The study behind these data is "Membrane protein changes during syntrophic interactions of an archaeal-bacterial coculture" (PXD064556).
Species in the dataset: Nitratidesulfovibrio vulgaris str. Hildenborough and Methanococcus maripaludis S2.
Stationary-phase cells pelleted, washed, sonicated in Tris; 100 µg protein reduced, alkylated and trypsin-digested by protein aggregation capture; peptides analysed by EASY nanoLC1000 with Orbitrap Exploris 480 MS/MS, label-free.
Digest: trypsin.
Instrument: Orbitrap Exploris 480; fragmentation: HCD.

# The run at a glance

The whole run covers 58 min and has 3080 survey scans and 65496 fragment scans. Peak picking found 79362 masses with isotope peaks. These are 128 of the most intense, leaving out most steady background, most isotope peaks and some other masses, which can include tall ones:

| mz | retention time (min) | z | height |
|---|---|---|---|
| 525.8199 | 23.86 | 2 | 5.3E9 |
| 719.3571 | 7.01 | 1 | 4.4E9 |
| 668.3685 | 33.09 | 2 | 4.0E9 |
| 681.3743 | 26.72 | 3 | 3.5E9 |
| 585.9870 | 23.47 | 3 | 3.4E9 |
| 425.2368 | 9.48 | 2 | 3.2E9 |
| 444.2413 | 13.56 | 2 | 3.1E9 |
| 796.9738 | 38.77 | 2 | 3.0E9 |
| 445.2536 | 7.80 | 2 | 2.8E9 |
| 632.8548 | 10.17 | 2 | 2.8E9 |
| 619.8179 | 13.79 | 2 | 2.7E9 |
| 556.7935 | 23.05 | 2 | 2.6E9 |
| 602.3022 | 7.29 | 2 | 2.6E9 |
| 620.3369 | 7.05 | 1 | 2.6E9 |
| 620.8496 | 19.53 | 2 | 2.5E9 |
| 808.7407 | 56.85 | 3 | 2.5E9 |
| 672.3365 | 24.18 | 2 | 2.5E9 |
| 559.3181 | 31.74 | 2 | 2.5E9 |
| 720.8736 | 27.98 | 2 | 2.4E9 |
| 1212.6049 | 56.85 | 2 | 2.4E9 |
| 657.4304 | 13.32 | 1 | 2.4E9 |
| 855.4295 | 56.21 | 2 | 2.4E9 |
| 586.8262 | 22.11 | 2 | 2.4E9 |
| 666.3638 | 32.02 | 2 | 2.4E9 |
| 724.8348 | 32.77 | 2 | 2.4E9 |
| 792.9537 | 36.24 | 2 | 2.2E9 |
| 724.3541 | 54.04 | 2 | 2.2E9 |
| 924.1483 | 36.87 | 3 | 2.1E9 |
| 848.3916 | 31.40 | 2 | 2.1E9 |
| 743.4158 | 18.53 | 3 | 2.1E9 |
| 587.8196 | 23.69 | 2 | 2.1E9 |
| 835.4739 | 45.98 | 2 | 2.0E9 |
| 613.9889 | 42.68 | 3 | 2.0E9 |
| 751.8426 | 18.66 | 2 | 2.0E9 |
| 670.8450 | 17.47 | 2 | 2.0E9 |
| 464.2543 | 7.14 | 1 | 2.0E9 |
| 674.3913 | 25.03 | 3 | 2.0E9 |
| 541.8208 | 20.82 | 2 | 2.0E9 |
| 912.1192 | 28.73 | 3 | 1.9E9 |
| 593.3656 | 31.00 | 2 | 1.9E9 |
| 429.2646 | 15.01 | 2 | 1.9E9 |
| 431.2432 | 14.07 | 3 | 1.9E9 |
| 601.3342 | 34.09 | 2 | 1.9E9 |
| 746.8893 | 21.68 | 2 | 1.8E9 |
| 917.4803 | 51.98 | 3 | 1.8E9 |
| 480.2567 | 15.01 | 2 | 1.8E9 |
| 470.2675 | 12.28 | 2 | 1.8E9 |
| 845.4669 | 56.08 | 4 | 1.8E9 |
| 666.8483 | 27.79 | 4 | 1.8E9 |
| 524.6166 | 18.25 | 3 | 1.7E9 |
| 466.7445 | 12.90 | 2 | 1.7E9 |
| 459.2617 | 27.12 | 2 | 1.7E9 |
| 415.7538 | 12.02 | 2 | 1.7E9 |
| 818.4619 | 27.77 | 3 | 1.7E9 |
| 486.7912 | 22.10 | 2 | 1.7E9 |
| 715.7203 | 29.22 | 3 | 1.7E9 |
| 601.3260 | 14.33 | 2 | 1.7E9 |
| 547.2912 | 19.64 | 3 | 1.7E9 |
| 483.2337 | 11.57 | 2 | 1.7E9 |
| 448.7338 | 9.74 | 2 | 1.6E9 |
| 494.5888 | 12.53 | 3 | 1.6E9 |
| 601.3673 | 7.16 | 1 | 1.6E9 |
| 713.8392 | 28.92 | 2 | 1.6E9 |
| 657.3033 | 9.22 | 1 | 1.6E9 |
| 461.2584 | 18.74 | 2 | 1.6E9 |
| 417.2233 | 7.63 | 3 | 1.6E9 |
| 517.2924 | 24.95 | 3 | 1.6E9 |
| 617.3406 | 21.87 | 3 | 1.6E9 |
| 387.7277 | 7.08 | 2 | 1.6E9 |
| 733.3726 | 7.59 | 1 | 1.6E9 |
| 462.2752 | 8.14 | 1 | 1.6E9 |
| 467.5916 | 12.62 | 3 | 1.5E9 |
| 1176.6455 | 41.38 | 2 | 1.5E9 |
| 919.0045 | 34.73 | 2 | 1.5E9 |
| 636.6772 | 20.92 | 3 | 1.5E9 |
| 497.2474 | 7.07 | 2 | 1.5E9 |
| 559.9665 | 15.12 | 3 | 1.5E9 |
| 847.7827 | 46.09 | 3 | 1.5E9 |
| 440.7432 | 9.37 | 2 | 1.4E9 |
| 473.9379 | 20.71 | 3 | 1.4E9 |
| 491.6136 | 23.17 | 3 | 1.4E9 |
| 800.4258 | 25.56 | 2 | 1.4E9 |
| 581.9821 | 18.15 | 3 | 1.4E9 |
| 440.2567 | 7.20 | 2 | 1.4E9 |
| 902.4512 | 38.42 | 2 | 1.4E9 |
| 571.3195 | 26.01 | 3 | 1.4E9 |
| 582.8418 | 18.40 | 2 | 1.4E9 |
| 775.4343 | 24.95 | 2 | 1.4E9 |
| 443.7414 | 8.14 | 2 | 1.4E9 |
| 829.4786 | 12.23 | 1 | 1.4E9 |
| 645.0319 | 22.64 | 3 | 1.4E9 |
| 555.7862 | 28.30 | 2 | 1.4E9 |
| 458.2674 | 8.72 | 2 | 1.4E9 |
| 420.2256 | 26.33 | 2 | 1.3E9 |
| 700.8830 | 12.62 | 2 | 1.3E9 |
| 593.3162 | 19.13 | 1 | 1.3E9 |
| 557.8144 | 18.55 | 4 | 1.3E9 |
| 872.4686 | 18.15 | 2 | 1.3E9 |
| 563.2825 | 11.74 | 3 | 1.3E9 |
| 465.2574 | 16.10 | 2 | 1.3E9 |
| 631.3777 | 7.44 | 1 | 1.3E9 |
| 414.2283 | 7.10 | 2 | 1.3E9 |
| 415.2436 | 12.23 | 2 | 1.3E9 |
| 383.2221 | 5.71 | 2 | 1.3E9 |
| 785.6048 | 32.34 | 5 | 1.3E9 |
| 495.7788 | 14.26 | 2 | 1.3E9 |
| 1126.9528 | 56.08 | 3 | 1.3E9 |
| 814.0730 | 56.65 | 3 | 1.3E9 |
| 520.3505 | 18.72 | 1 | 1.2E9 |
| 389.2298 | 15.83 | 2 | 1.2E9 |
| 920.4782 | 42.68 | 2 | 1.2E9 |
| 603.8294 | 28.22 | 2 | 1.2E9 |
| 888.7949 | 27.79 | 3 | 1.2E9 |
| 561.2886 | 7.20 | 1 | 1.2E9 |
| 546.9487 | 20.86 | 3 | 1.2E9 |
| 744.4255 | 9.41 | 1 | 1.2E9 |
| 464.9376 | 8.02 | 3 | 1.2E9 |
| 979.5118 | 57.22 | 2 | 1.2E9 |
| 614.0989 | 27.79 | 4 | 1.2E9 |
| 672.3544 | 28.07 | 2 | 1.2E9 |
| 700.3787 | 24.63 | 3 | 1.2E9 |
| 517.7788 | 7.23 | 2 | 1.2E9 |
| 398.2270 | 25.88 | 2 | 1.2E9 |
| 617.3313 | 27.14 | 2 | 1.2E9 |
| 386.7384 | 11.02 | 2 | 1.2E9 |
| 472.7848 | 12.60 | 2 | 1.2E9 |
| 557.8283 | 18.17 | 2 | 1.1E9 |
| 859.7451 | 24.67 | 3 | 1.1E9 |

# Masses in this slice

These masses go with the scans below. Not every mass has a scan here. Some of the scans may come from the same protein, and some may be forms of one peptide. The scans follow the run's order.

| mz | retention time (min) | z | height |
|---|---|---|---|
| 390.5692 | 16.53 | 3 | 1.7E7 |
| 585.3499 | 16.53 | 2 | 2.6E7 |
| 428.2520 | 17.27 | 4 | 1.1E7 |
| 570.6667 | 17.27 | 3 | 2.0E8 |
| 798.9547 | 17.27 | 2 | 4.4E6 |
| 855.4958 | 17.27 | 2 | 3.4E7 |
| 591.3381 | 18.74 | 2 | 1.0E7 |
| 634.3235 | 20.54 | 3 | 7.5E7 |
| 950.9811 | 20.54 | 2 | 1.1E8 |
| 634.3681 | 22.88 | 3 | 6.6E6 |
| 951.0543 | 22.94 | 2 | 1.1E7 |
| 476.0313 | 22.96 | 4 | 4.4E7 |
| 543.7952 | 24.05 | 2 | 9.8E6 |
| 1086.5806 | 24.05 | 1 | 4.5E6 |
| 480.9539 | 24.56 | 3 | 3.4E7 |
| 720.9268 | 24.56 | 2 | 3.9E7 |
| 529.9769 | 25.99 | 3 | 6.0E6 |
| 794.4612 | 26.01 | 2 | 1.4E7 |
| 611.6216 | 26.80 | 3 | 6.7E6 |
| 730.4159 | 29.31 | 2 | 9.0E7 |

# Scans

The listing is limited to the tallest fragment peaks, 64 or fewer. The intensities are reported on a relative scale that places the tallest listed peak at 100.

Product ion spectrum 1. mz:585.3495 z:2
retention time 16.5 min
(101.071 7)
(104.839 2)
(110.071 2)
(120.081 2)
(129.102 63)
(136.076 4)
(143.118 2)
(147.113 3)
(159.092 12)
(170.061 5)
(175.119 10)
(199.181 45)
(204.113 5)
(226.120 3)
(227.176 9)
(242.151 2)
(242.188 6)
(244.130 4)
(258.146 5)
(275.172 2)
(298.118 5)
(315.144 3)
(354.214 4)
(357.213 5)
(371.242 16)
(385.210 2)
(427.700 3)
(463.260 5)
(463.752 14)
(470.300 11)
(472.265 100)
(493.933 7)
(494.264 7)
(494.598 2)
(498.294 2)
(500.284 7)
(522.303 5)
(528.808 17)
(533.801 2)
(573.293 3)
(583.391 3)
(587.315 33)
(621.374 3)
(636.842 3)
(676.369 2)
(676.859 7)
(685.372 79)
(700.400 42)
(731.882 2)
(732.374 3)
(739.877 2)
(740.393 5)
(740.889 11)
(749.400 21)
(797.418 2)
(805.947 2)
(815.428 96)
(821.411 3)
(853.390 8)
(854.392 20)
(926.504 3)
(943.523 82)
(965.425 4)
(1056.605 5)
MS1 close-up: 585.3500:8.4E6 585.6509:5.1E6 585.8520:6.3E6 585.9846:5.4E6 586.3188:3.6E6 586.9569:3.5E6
Shortlist:
1) LIKDLSEPVR, firm
Peak assignments:
y1	175.119
a2	199.181
b2	227.176
internal IK	242.188
internal KD	244.130
y3-NH3	354.214
internal IKD	357.213
y3	371.242
y8-H2O^2	463.260
y8-NH3^2	463.752
b4	470.300
y8^2	472.265
b9^2	498.294
y4	500.284
y9^2	528.808
y5	587.315
y6	700.400
y7-H2O	797.418
y7	815.428
y8-NH3	926.504
y8	943.523
y9	1056.605

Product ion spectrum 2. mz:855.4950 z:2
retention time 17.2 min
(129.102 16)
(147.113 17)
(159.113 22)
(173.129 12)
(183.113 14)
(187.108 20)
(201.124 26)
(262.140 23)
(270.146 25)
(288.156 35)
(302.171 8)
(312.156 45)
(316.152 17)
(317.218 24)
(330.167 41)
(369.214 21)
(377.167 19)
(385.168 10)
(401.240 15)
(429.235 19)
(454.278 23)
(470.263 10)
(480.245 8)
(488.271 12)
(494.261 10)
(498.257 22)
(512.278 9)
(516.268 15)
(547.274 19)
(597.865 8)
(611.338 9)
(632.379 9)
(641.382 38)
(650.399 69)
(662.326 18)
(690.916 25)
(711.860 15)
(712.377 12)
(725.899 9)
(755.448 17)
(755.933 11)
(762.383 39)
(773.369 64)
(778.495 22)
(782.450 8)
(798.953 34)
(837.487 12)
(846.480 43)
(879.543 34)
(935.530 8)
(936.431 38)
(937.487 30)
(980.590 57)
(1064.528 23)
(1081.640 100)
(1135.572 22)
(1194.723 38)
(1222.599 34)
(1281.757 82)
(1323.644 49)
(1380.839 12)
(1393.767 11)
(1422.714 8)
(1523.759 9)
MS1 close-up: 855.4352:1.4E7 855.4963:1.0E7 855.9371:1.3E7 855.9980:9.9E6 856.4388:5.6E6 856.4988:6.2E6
Shortlist:
1) ISEVSLTTTKPVHGLK, firm
Peak assignments:
y1-H2O	129.102
y1	147.113
a2	173.129
b2-H2O	183.113
b2	201.124
a3	302.171
b3-H2O	312.156
internal SEV	316.152
y3	317.218
b3	330.167
a4	401.240
b4	429.235
y4	454.278
b5-H2O	498.257
b5	516.268
y11^2	597.865
b6-H2O	611.338
y12-H2O^2	632.379
y12^2	641.382
y6	650.399
y13^2	690.916
b14^2	725.899
y7	778.495
y15^2	798.953
y8	879.543
y9	980.590
y10	1081.640
y11	1194.723
y12	1281.757
b13	1393.767
Probable second peptide in the scan: SVTVTSAKYPEGIDDK (2+), giving b2 187.108, y2 262.140, b3 288.156, y3 377.167, b5 488.271, y5 547.274, y7 773.369, y8 936.431, y9 1064.528, y10 1135.572, y11 1222.599, y12 1323.644, y13 1422.714, y14 1523.759

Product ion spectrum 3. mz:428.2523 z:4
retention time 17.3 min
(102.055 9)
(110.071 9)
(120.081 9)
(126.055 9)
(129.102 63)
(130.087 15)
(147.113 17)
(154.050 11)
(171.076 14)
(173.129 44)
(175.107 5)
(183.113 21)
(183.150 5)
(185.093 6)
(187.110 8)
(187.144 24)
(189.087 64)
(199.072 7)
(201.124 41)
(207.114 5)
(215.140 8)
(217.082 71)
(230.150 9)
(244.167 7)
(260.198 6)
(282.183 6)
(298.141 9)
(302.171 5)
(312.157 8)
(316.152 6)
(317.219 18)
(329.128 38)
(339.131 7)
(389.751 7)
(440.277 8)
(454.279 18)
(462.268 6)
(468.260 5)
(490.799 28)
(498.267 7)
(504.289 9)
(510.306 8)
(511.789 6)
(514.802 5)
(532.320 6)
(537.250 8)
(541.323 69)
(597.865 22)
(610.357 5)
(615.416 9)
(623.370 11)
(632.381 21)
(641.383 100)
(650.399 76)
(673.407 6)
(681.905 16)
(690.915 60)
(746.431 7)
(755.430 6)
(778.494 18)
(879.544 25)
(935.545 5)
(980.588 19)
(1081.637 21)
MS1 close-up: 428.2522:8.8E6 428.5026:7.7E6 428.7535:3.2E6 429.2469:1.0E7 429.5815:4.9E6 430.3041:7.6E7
The same neutral mass as scan 2, at another charge and at about the same time. Shared peaks include scan 2's y6, y7, y8, y9, y10, y11^2, y12^2 and y13^2.
Shortlist:
1) ISEVSLTTTKPVHGLK, firm
Peak assignments:
immonium E	102.055
immonium H	110.071
y1-H2O	129.102
y1-NH3	130.087
y1	147.113
a2	173.129
b2-H2O	183.113
internal VS	187.110
internal LT-CO	187.144
internal SE-CO	189.087
internal SE-H2O	199.072
b2	201.124
internal LT	215.140
internal SE	217.082
internal TK	230.150
y2	260.198
internal SEV-H2O	298.141
a3	302.171
b3-H2O	312.157
internal SEV	316.152
y3	317.219
y7^2	389.751
y8^2	440.277
y4	454.279
y9^2	490.799
y10-H2O^2	532.320
y10^2	541.323
y11^2	597.865
y12-H2O^2	632.381
y12^2	641.383
y6	650.399
y13-H2O^2	681.905
y13^2	690.915
y14-H2O^2	746.431
y14^2	755.430
y7	778.494
y8	879.544
y9	980.588
y10	1081.637

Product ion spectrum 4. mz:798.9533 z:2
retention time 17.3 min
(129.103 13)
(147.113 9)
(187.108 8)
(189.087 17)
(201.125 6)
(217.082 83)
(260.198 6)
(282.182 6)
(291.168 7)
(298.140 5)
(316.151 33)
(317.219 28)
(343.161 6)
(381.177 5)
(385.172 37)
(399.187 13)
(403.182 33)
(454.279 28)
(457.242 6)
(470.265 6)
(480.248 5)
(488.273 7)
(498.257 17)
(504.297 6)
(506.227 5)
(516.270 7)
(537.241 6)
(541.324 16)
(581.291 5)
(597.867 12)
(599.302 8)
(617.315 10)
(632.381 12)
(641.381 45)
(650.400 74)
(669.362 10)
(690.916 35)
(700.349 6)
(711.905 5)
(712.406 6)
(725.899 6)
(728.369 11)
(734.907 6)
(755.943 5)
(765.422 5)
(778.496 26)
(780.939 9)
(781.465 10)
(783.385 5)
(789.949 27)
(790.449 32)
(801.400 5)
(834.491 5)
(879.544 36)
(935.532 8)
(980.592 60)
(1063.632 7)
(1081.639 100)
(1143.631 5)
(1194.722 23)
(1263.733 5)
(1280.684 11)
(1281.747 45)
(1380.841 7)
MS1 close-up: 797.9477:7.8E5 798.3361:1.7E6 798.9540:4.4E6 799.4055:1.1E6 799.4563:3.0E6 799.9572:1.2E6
Against scan 2, the neutral mass is about 113.08 Da lighter. The two peak together, so the shorter may have broken off the longer in the ion source. Shared peaks include scan 2's y8, y9, y10, y11, y11^2, y12, y12^2 and y13^2. Moved by the same mass, divided by the ion's charge: scan 2's b3 to 217.082 (b2 here), b4 to 316.151 (b3 here), b5 to 403.182 (b4 here), b13 to 1280.684 (b12 here), b14^2 to 669.362 (b13^2 here).
Shortlist:
1) SEVSLTTTKPVHGLK, firm
Peak assignments:
y1-H2O	129.103
y1	147.113
internal VS	187.108
a2	189.087
internal SL	201.125
b2	217.082
y2	260.198
b3-H2O	298.140
b3	316.151
y3	317.219
b4-H2O	385.172
b4	403.182
y4	454.279
a5	488.273
b5-H2O	498.257
internal PVHGL	504.297
b5	516.270
y10^2	541.324
y11^2	597.867
b6-H2O	599.302
b6	617.315
y12-H2O^2	632.381
y12^2	641.381
y6	650.400
b13^2	669.362
y13^2	690.916
b7-H2O	700.349
b14^2	725.899
y7	778.496
precursor-H2O^2	789.949
precursor-H2O^2 M+1	790.449
b8-H2O	801.400
y8	879.544
y9	980.592
y10-H2O	1063.632
y10	1081.639
b11	1143.631
y11	1194.722
y12-H2O	1263.733
b12	1280.684
y12	1281.747

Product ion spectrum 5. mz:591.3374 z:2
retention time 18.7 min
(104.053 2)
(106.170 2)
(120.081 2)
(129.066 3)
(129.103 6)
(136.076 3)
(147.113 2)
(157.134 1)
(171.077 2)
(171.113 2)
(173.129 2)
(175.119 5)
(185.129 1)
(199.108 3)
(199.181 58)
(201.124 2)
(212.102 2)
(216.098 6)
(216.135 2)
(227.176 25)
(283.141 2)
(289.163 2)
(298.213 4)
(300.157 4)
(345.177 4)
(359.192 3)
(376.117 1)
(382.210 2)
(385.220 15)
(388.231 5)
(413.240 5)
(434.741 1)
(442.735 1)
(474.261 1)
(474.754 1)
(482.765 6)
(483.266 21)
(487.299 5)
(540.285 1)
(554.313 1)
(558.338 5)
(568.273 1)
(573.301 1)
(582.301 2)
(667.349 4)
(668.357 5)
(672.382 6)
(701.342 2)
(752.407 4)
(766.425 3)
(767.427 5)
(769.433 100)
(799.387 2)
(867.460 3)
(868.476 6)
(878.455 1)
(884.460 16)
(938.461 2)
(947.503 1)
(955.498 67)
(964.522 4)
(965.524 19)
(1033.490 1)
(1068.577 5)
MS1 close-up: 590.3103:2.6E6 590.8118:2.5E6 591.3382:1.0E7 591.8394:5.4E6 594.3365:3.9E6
Shortlist:
1) IIADPNAVVNR, firm
Peak assignments:
internal IA-CO	157.134
internal AV	171.113
y1	175.119
internal IA	185.129
a2	199.181
internal PN	212.102
b2	227.176
internal PNA	283.141
y2	289.163
b3	298.213
internal IAD	300.157
internal PNAV	382.210
y7^2	385.220
y3	388.231
b4	413.240
y8^2	442.735
y4	487.299
y5	558.338
y6	672.382
y7-NH3	752.407
y7	769.433
y8	884.460
y9	955.498
y10	1068.577

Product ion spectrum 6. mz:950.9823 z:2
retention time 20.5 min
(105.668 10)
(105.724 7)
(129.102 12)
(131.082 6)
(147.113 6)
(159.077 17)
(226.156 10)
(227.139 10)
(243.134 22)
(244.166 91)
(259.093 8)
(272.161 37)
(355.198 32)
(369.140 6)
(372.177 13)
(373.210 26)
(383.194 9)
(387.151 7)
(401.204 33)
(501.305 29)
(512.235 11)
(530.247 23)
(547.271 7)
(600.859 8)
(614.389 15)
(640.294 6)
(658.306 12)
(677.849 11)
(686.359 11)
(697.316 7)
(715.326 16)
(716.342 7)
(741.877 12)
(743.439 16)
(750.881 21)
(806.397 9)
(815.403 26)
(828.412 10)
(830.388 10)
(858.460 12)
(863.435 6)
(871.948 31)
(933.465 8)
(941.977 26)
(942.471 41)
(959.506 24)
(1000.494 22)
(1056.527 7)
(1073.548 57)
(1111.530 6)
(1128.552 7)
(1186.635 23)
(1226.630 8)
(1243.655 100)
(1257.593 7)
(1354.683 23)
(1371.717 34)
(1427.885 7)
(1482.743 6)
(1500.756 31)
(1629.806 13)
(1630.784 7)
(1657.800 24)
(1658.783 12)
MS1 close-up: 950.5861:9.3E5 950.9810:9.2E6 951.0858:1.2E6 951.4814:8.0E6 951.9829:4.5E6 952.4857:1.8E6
Shortlist:
1) SALEEQGLNTDEIKEPK, firm
Peak assignments:
y1-H2O	129.102
a2	131.082
y1	147.113
b2	159.077
y2-H2O	226.156
y2-NH3	227.139
internal LE	243.134
y2	244.166
internal EE	259.093
b3	272.161
y3-H2O	355.198
internal EEQ-H2O	369.140
internal LEE	372.177
y3	373.210
b4-H2O	383.194
internal EEQ	387.151
b4	401.204
y4	501.305
b5-H2O	512.235
b5	530.247
y5	614.389
b6-H2O	640.294
b6	658.306
y12-NH3^2	677.849
y12^2	686.359
b7-H2O	697.316
b7	715.326
y13-H2O^2	741.877
y6	743.439
y13^2	750.881
y14-H2O^2	806.397
y14^2	815.403
b8	828.412
y7	858.460
y15-NH3^2	863.435
y15^2	871.948
precursor-H2O^2	941.977
precursor-H2O^2 M+1	942.471
y8	959.506
y9-NH3	1056.527
y9	1073.548
y10	1186.635
y11-NH3	1226.630
y11	1243.655
y12-NH3	1354.683
y12	1371.717
y13-H2O	1482.743
y13	1500.756
y14	1629.806
b15	1657.800

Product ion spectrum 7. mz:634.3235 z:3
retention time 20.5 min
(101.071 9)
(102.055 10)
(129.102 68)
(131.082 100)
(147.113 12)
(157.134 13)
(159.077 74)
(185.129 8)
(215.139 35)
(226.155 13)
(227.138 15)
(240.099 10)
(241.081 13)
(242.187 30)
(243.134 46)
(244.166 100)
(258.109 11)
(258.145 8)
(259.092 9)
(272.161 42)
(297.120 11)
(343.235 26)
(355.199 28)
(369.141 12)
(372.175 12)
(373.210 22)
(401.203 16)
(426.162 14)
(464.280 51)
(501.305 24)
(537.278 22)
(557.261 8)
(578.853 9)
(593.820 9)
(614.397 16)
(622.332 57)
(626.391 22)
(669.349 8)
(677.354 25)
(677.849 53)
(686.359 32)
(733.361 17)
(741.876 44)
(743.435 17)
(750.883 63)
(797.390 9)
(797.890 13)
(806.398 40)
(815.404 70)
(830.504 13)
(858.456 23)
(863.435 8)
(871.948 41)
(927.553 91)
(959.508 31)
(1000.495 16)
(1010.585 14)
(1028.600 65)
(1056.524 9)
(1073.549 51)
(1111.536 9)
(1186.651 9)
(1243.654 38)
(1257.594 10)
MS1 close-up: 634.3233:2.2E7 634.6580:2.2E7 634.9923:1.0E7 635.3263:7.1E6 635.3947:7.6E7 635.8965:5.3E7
Same neutral mass as scan 6, in a different charge state and at about the same time. Recurring here: that scan's y7, y8, y9, y11, y12^2, y13^2, y14^2 and y15^2.
Shortlist:
1) SALEEQGLNTDEIKEPK, firm
Peak assignments:
immonium Q	101.071
immonium E	102.055
y1-H2O	129.102
a2	131.082
y1	147.113
internal AL-CO	157.134
b2	159.077
internal AL	185.129
internal LE-CO	215.139
y2-H2O	226.155
y2-NH3	227.138
internal EQ-H2O	240.099
internal EE-H2O	241.081
internal IK	242.187
internal LE	243.134
y2	244.166
internal EQ	258.109
internal KE	258.145
internal EE	259.092
b3	272.161
y3-H2O	355.199
internal LEE	372.175
y3	373.210
b4	401.203
y4	501.305
y9^2	537.278
y10^2	593.820
y11^2	622.332
y12-H2O^2	677.354
y12-NH3^2	677.849
y12^2	686.359
y13-H2O^2	741.876
y6	743.435
y13^2	750.883
y14-H2O^2	806.398
y14^2	815.404
y7	858.456
y15-NH3^2	863.435
y15^2	871.948
y8	959.508
y9-NH3	1056.524
y9	1073.549
y11	1243.654

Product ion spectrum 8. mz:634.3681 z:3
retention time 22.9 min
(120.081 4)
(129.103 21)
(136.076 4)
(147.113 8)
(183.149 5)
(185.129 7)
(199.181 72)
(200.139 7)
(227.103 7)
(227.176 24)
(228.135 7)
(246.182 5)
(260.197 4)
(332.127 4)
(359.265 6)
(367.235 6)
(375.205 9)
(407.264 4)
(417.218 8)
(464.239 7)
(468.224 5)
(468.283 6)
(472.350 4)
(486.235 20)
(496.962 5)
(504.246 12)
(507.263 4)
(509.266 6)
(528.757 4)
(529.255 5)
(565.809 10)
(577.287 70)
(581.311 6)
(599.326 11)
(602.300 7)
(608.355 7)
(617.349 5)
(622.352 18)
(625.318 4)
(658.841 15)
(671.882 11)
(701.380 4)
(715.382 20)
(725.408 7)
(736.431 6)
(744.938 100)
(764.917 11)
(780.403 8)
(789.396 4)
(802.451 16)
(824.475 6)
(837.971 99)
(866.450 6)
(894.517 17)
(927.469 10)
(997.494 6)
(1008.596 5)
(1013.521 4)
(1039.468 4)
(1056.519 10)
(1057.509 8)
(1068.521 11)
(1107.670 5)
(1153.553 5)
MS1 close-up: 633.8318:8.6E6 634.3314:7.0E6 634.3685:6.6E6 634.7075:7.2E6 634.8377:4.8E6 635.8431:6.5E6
Relative to scan 5, this peptide measures about 719.42 Da heavier. Shared peaks include that scan's b2. Shifted by that mass, divided by the ion's charge: that scan's y2 to 1008.596 (y8 here), y3 to 1107.670 (y9 here), y7^2 to 744.938 (y13^2 here), y8^2 to 802.451 (y14^2 here).
Shortlist:
1) IIADPNAVVNRHEILVK, good
Peak assignments:
y1-H2O	129.103
y1	147.113
internal IA	185.129
a2	199.181
b2	227.176
y2	246.182
y3	359.265
y4	472.350
b13^2	715.382
y13-NH3^2	736.431
y13^2	744.938
y14^2	802.451
y15^2	837.971
y16^2	894.517
y8	1008.596
y9	1107.670
Probable second peptide in the scan: IPEFGDKFASR (2+), giving y5 608.355, y7 780.403, y8 927.469, y9 1056.519

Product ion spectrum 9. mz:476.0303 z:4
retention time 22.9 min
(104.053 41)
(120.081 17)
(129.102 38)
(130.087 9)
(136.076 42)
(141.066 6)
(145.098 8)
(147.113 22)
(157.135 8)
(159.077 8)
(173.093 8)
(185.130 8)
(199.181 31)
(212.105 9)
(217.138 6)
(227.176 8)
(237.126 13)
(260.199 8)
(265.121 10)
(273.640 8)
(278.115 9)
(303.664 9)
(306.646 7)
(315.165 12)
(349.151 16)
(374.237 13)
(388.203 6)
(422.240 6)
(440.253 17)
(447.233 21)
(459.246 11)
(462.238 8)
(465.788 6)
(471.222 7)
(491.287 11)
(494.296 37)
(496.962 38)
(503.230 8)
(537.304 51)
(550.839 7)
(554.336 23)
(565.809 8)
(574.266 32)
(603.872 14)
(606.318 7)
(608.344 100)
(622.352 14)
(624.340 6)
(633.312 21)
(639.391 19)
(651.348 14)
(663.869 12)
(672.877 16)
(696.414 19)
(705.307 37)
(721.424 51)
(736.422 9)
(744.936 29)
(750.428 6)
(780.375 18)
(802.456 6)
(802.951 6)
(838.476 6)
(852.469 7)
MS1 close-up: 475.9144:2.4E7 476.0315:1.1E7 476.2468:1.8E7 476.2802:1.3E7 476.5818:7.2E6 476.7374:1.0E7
The same neutral mass as scan 8, at another charge and at about the same time. Shared peaks include that scan's b2, y1, y13^2 and y14^2.
Shortlist:
1) IIADPNAVVNRHEILVK, firm
Peak assignments:
y1-H2O	129.102
y1-NH3	130.087
y1	147.113
a2	199.181
b2	227.176
y13^3	496.962
y9^2	554.336
y10^2	603.872
b6-H2O	606.318
b6	624.340
y11^2	639.391
y12^2	696.414
y6-NH3	721.424
y13-NH3^2	736.422
y13^2	744.936
y14^2	802.456
y14^2 M+1	802.951
Probable second peptide in the scan: MKQDAMLAYNLK (3+), giving y2 260.199, b3 388.203, b4 503.230, y4 537.304, b5 574.266, y5 608.344, b6 705.307, y7 852.469

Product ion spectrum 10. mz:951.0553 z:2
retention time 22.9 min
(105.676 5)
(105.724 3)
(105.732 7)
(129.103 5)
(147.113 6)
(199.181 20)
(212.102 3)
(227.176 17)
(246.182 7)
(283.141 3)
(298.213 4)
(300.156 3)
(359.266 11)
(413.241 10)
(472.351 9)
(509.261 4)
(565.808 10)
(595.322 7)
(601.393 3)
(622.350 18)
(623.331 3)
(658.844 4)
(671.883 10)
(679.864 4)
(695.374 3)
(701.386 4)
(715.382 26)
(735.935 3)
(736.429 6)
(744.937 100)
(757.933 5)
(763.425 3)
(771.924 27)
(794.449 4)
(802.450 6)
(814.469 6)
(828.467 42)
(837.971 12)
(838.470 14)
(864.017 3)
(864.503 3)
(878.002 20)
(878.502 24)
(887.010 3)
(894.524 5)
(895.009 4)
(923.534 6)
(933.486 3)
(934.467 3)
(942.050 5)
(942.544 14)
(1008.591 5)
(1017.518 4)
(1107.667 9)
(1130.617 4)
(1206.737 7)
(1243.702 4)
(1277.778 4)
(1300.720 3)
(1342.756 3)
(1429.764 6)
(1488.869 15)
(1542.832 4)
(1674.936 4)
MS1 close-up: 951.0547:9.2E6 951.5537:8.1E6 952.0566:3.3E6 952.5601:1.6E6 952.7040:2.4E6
The same neutral mass as scan 9, at another charge and at about the same time. Recurring here: scan 9's b2, y1, y13^2 and y14^2.
Shortlist:
1) IIADPNAVVNRHEILVK, firm
Peak assignments:
y1-H2O	129.103
y1	147.113
a2	199.181
internal PN	212.102
b2	227.176
y2	246.182
internal PNA	283.141
b3	298.213
internal IAD	300.156
y3	359.266
b4	413.241
y4	472.351
internal PNAVVN	595.322
y5	601.393
b7	695.374
b13^2	715.382
y13-H2O^2	735.935
y13-NH3^2	736.429
y13^2	744.937
b14^2	771.924
b8	794.449
y14^2	802.450
b15^2	828.467
y15^2	837.971
y15^2 M+1	838.470
b16^2	878.002
b16^2 M+1	878.502
precursor-H2O^2	942.050
precursor-NH3^2	942.544
y8	1008.591
y9	1107.667
y10	1206.737
y11	1277.778
b12	1300.720
b13	1429.764
y13	1488.869
b14	1542.832
y15	1674.936

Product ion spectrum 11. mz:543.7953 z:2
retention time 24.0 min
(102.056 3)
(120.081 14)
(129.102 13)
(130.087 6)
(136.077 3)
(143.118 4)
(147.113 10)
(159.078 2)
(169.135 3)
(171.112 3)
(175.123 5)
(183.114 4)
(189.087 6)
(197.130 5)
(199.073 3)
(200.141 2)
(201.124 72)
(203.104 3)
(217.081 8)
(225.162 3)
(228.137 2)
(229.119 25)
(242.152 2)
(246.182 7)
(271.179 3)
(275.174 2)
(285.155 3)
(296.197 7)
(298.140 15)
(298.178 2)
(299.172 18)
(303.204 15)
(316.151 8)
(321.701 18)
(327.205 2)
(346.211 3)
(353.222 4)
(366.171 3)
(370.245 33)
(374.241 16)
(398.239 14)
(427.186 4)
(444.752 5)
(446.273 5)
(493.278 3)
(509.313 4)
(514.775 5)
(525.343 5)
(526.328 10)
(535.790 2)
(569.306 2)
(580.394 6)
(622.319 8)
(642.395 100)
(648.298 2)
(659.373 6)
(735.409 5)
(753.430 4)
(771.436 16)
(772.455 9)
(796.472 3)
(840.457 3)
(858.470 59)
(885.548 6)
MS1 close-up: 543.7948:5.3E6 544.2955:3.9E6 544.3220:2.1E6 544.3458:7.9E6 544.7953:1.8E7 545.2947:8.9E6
Shortlist:
1) DLSEPVRIGT, good
Peak assignments:
y1-H2O	102.056
internal IG-CO	143.118
y2-H2O	159.078
internal PV-CO	169.135
internal IG	171.112
internal SE-CO	189.087
internal PV	197.130
internal SE-H2O	199.073
a2	201.124
internal SE	217.081
b2	229.119
b3-H2O	298.140
b3	316.151
y6^2	321.701
b4-H2O	427.186
y4	446.273
y6	642.395
y7-H2O	753.430
y7	771.436
y8-H2O	840.457
y8	858.470
Probable second peptide in the scan: FDKEQM[Oxidation]VIEFAGAK (3+), giving y1 147.113, y3 275.174, y4 346.211, y5 493.278, y6 622.319, b5 648.298, y7 735.409

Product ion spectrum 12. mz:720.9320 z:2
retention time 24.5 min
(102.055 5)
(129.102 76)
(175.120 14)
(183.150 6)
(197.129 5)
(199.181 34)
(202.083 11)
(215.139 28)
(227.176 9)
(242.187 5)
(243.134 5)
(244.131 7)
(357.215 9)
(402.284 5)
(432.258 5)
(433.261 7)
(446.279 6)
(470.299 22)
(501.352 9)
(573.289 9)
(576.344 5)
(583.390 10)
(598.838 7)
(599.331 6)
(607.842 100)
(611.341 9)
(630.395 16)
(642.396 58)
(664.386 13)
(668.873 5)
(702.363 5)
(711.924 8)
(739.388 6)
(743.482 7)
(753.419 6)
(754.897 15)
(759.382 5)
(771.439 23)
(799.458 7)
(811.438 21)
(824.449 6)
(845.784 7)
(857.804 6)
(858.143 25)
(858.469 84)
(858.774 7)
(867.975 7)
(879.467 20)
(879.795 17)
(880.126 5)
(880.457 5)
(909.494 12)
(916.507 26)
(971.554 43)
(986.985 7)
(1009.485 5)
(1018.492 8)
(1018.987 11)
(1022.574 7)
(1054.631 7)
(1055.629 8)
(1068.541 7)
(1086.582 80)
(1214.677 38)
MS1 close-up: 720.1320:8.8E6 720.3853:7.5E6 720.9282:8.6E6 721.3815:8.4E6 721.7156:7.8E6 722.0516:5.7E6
Compared with scan 1, this peptide measures about 271.16 Da heavier. Shared peaks include that scan's b2 and b4. Moved by the same mass: scan 1's y3 to 642.396 (y6 here), y4 to 771.439 (y7 here), y5 to 858.469 (y8 here), y6 to 971.554 (y9 here), y7 to 1086.582 (y10 here).
Shortlist:
1) LIKDLSEPVRIGT, good
Peak assignments:
y1-H2O	102.055
internal PV	197.129
a2	199.181
b2	227.176
internal IK	242.187
internal KD	244.131
internal IKD	357.215
b4	470.299
b10^2	576.344
y11-H2O^2	598.838
y11-NH3^2	599.331
y11^2	607.842
y6	642.396
y12^2	664.386
precursor-H2O^2	711.924
y7	771.439
b7	799.458
y8	858.469
y9	971.554
y10	1086.582
y11	1214.677
Probable second peptide in the scan: EITTIYRNDGVAM[Oxidation]RADPDVIEVVKR (4+), giving y1 175.120, b2 243.134, y3 402.284, y4 501.352, y5 630.395, y6 743.482, y9 1054.631

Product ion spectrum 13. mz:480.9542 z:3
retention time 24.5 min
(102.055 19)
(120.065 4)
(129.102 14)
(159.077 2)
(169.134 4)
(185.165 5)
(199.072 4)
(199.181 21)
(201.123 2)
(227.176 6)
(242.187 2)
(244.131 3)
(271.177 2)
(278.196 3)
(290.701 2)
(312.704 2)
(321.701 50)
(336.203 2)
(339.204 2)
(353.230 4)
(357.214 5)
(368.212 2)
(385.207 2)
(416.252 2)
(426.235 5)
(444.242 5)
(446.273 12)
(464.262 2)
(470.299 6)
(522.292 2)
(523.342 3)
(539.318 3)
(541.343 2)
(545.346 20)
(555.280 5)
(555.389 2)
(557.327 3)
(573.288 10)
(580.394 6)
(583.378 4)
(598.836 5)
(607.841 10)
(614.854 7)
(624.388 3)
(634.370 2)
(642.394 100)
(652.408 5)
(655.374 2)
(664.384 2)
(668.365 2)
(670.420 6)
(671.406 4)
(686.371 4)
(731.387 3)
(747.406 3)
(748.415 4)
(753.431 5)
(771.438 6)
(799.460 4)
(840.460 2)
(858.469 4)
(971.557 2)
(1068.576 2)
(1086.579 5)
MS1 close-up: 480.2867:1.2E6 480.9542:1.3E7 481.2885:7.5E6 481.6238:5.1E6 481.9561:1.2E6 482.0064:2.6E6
The same neutral mass as scan 12, at another charge and at about the same time. Shared peaks include that scan's b7, y6, y7, y8, y9, y10, y11^2 and y12^2.
Shortlist:
1) LIKDLSEPVRIGT, firm
Peak assignments:
y1-H2O	102.055
y1	120.065
y2-H2O	159.077
b3-H2O^2	169.134
a2	199.181
internal LS	201.123
b2	227.176
internal IK	242.187
internal KD	244.131
y6^2	321.701
internal PVR	353.230
internal IKD	357.214
internal KDLS	444.242
y4	446.273
b4	470.299
y5	545.346
a5	555.389
b5	583.378
y11-H2O^2	598.836
y11^2	607.841
y6-H2O	624.388
y6	642.394
b6-H2O	652.408
y12-H2O^2	655.374
y12^2	664.384
b6	670.420
y7-H2O	753.431
y7	771.438
b7	799.460
y8-H2O	840.460
y8	858.469
y9	971.557
y10-H2O	1068.576
y10	1086.579

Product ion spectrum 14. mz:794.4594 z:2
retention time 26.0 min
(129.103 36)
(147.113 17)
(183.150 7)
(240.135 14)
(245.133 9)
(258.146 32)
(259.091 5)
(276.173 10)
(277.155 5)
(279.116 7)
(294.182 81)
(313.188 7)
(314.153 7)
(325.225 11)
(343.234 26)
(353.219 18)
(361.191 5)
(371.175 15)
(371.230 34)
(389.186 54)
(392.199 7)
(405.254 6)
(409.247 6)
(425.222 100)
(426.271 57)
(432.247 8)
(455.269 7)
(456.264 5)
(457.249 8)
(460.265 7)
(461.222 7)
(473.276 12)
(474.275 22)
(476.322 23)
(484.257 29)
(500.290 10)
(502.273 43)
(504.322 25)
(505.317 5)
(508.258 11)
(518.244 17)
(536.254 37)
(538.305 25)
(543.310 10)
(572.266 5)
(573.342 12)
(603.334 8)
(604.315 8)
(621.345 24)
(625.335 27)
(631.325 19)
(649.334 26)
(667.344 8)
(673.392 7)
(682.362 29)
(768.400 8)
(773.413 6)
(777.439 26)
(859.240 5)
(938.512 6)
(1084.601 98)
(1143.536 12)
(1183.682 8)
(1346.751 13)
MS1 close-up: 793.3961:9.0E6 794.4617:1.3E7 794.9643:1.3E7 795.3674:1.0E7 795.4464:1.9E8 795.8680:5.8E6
Shortlist:
1) KIYVPSGAVAGIDAVK, good
Peak assignments:
y1-H2O	129.103
y1	147.113
b3	405.254
y4	432.247
b4	504.322
y7	673.392
y12	1084.601
y13	1183.682
y14	1346.751

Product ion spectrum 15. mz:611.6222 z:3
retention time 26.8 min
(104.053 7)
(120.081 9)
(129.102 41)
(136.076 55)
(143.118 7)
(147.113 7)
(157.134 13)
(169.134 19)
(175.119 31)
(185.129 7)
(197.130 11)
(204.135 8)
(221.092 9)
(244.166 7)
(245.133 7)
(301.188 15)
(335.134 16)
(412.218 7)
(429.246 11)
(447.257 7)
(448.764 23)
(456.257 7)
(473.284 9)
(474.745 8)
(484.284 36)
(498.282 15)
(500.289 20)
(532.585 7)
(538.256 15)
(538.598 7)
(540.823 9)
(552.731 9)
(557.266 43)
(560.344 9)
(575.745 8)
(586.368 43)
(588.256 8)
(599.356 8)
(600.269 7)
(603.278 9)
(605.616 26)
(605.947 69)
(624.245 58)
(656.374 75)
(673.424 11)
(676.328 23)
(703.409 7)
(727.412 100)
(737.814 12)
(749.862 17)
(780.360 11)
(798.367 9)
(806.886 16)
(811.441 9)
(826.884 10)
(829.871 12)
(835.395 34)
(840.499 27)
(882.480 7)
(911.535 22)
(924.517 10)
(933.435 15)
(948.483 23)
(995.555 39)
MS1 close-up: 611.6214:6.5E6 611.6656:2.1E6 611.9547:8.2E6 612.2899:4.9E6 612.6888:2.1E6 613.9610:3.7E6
Shortlist: no reliable match

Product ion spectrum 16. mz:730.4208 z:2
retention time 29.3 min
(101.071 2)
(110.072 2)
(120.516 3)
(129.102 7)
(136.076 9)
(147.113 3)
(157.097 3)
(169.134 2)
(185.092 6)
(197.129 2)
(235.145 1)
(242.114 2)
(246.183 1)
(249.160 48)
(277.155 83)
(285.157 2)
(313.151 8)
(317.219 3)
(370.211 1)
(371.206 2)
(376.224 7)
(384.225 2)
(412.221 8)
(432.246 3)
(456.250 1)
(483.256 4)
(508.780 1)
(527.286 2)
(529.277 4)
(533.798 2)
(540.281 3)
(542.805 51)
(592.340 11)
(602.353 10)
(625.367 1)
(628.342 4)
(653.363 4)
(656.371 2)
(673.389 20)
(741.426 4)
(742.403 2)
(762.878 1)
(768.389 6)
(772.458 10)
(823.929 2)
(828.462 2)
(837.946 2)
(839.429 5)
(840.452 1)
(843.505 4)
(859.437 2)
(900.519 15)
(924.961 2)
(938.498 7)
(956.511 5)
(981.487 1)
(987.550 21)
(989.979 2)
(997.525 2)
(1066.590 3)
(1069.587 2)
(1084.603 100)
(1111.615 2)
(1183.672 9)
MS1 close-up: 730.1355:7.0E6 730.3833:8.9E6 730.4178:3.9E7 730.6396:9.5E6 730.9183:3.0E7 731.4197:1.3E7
Against scan 14, the neutral mass is about 128.08 Da lighter. Recurring here: that scan's y1, y4, y7, y12 and y13.
Shortlist:
1) IYVPSGAVAGIDAVK, good
Peak assignments:
y1-H2O	129.102
immonium Y	136.076
y1	147.113
internal PS-CO	157.097
internal VP-CO	169.134
internal PS	185.092
internal VP	197.129
internal PSG	242.114
y2	246.183
a2	249.160
b2	277.155
internal PSGA	313.151
y3	317.219
b3	376.224
internal PSGAV	412.221
y4	432.246
internal PSGAVA	483.256
y12-H2O^2	533.798
y12^2	542.805
y13^2	592.340
y6	602.353
y7	673.389
y8	772.458
y10	900.519
y11	987.550
y12-H2O	1066.590
y12	1084.603
y13	1183.672
Probable second peptide in the scan: KSLNNVTAQLMAYDEKGDVVLVSAHSK (4+), giving y3 371.206, y5 529.277, y6 628.342, b6 656.371, y7 741.426, b8 828.462, y11 1111.615

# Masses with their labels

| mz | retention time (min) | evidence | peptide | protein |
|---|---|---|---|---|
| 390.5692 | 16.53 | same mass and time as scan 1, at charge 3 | LIKDLSEPVR | nadX |
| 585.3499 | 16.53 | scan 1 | LIKDLSEPVR | nadX |
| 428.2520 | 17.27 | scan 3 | ISEVSLTTTKPVHGLK | nadX |
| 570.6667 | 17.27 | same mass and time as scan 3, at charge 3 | ISEVSLTTTKPVHGLK | nadX |
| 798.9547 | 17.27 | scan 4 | SEVSLTTTKPVHGLK | nadX |
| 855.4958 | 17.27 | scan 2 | ISEVSLTTTKPVHGLK | nadX |
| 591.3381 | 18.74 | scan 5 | IIADPNAVVNR | nadX |
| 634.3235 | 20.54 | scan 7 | SALEEQGLNTDEIKEPK | nadX |
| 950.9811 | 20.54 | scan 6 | SALEEQGLNTDEIKEPK | nadX |
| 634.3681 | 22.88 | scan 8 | IIADPNAVVNRHEILVK | nadX |
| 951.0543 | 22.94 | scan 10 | IIADPNAVVNRHEILVK | nadX |
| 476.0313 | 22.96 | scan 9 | IIADPNAVVNRHEILVK | nadX |
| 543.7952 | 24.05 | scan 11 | DLSEPVRIGT | nadX |
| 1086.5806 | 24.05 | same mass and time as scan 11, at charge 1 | DLSEPVRIGT | nadX |
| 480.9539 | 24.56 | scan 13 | LIKDLSEPVRIGT | nadX |
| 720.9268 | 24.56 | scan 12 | LIKDLSEPVRIGT | nadX |
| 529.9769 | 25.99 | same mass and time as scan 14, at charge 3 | KIYVPSGAVAGIDAVK | nadX |
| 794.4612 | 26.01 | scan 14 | KIYVPSGAVAGIDAVK | nadX |
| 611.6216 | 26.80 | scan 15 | unassigned | - |
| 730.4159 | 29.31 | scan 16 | IYVPSGAVAGIDAVK | nadX |

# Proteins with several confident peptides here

- Scans 1, 2, 3, 4, 5, 6, 7, 8, 9, 10, 11, 12, 13, 14 and 16: 10 peptides of L-aspartate dehydrogenase (nadX, Q6LZ92). These scans cover residues 117-132, 139-171, 207-223 and 255-267 of its 267 residues.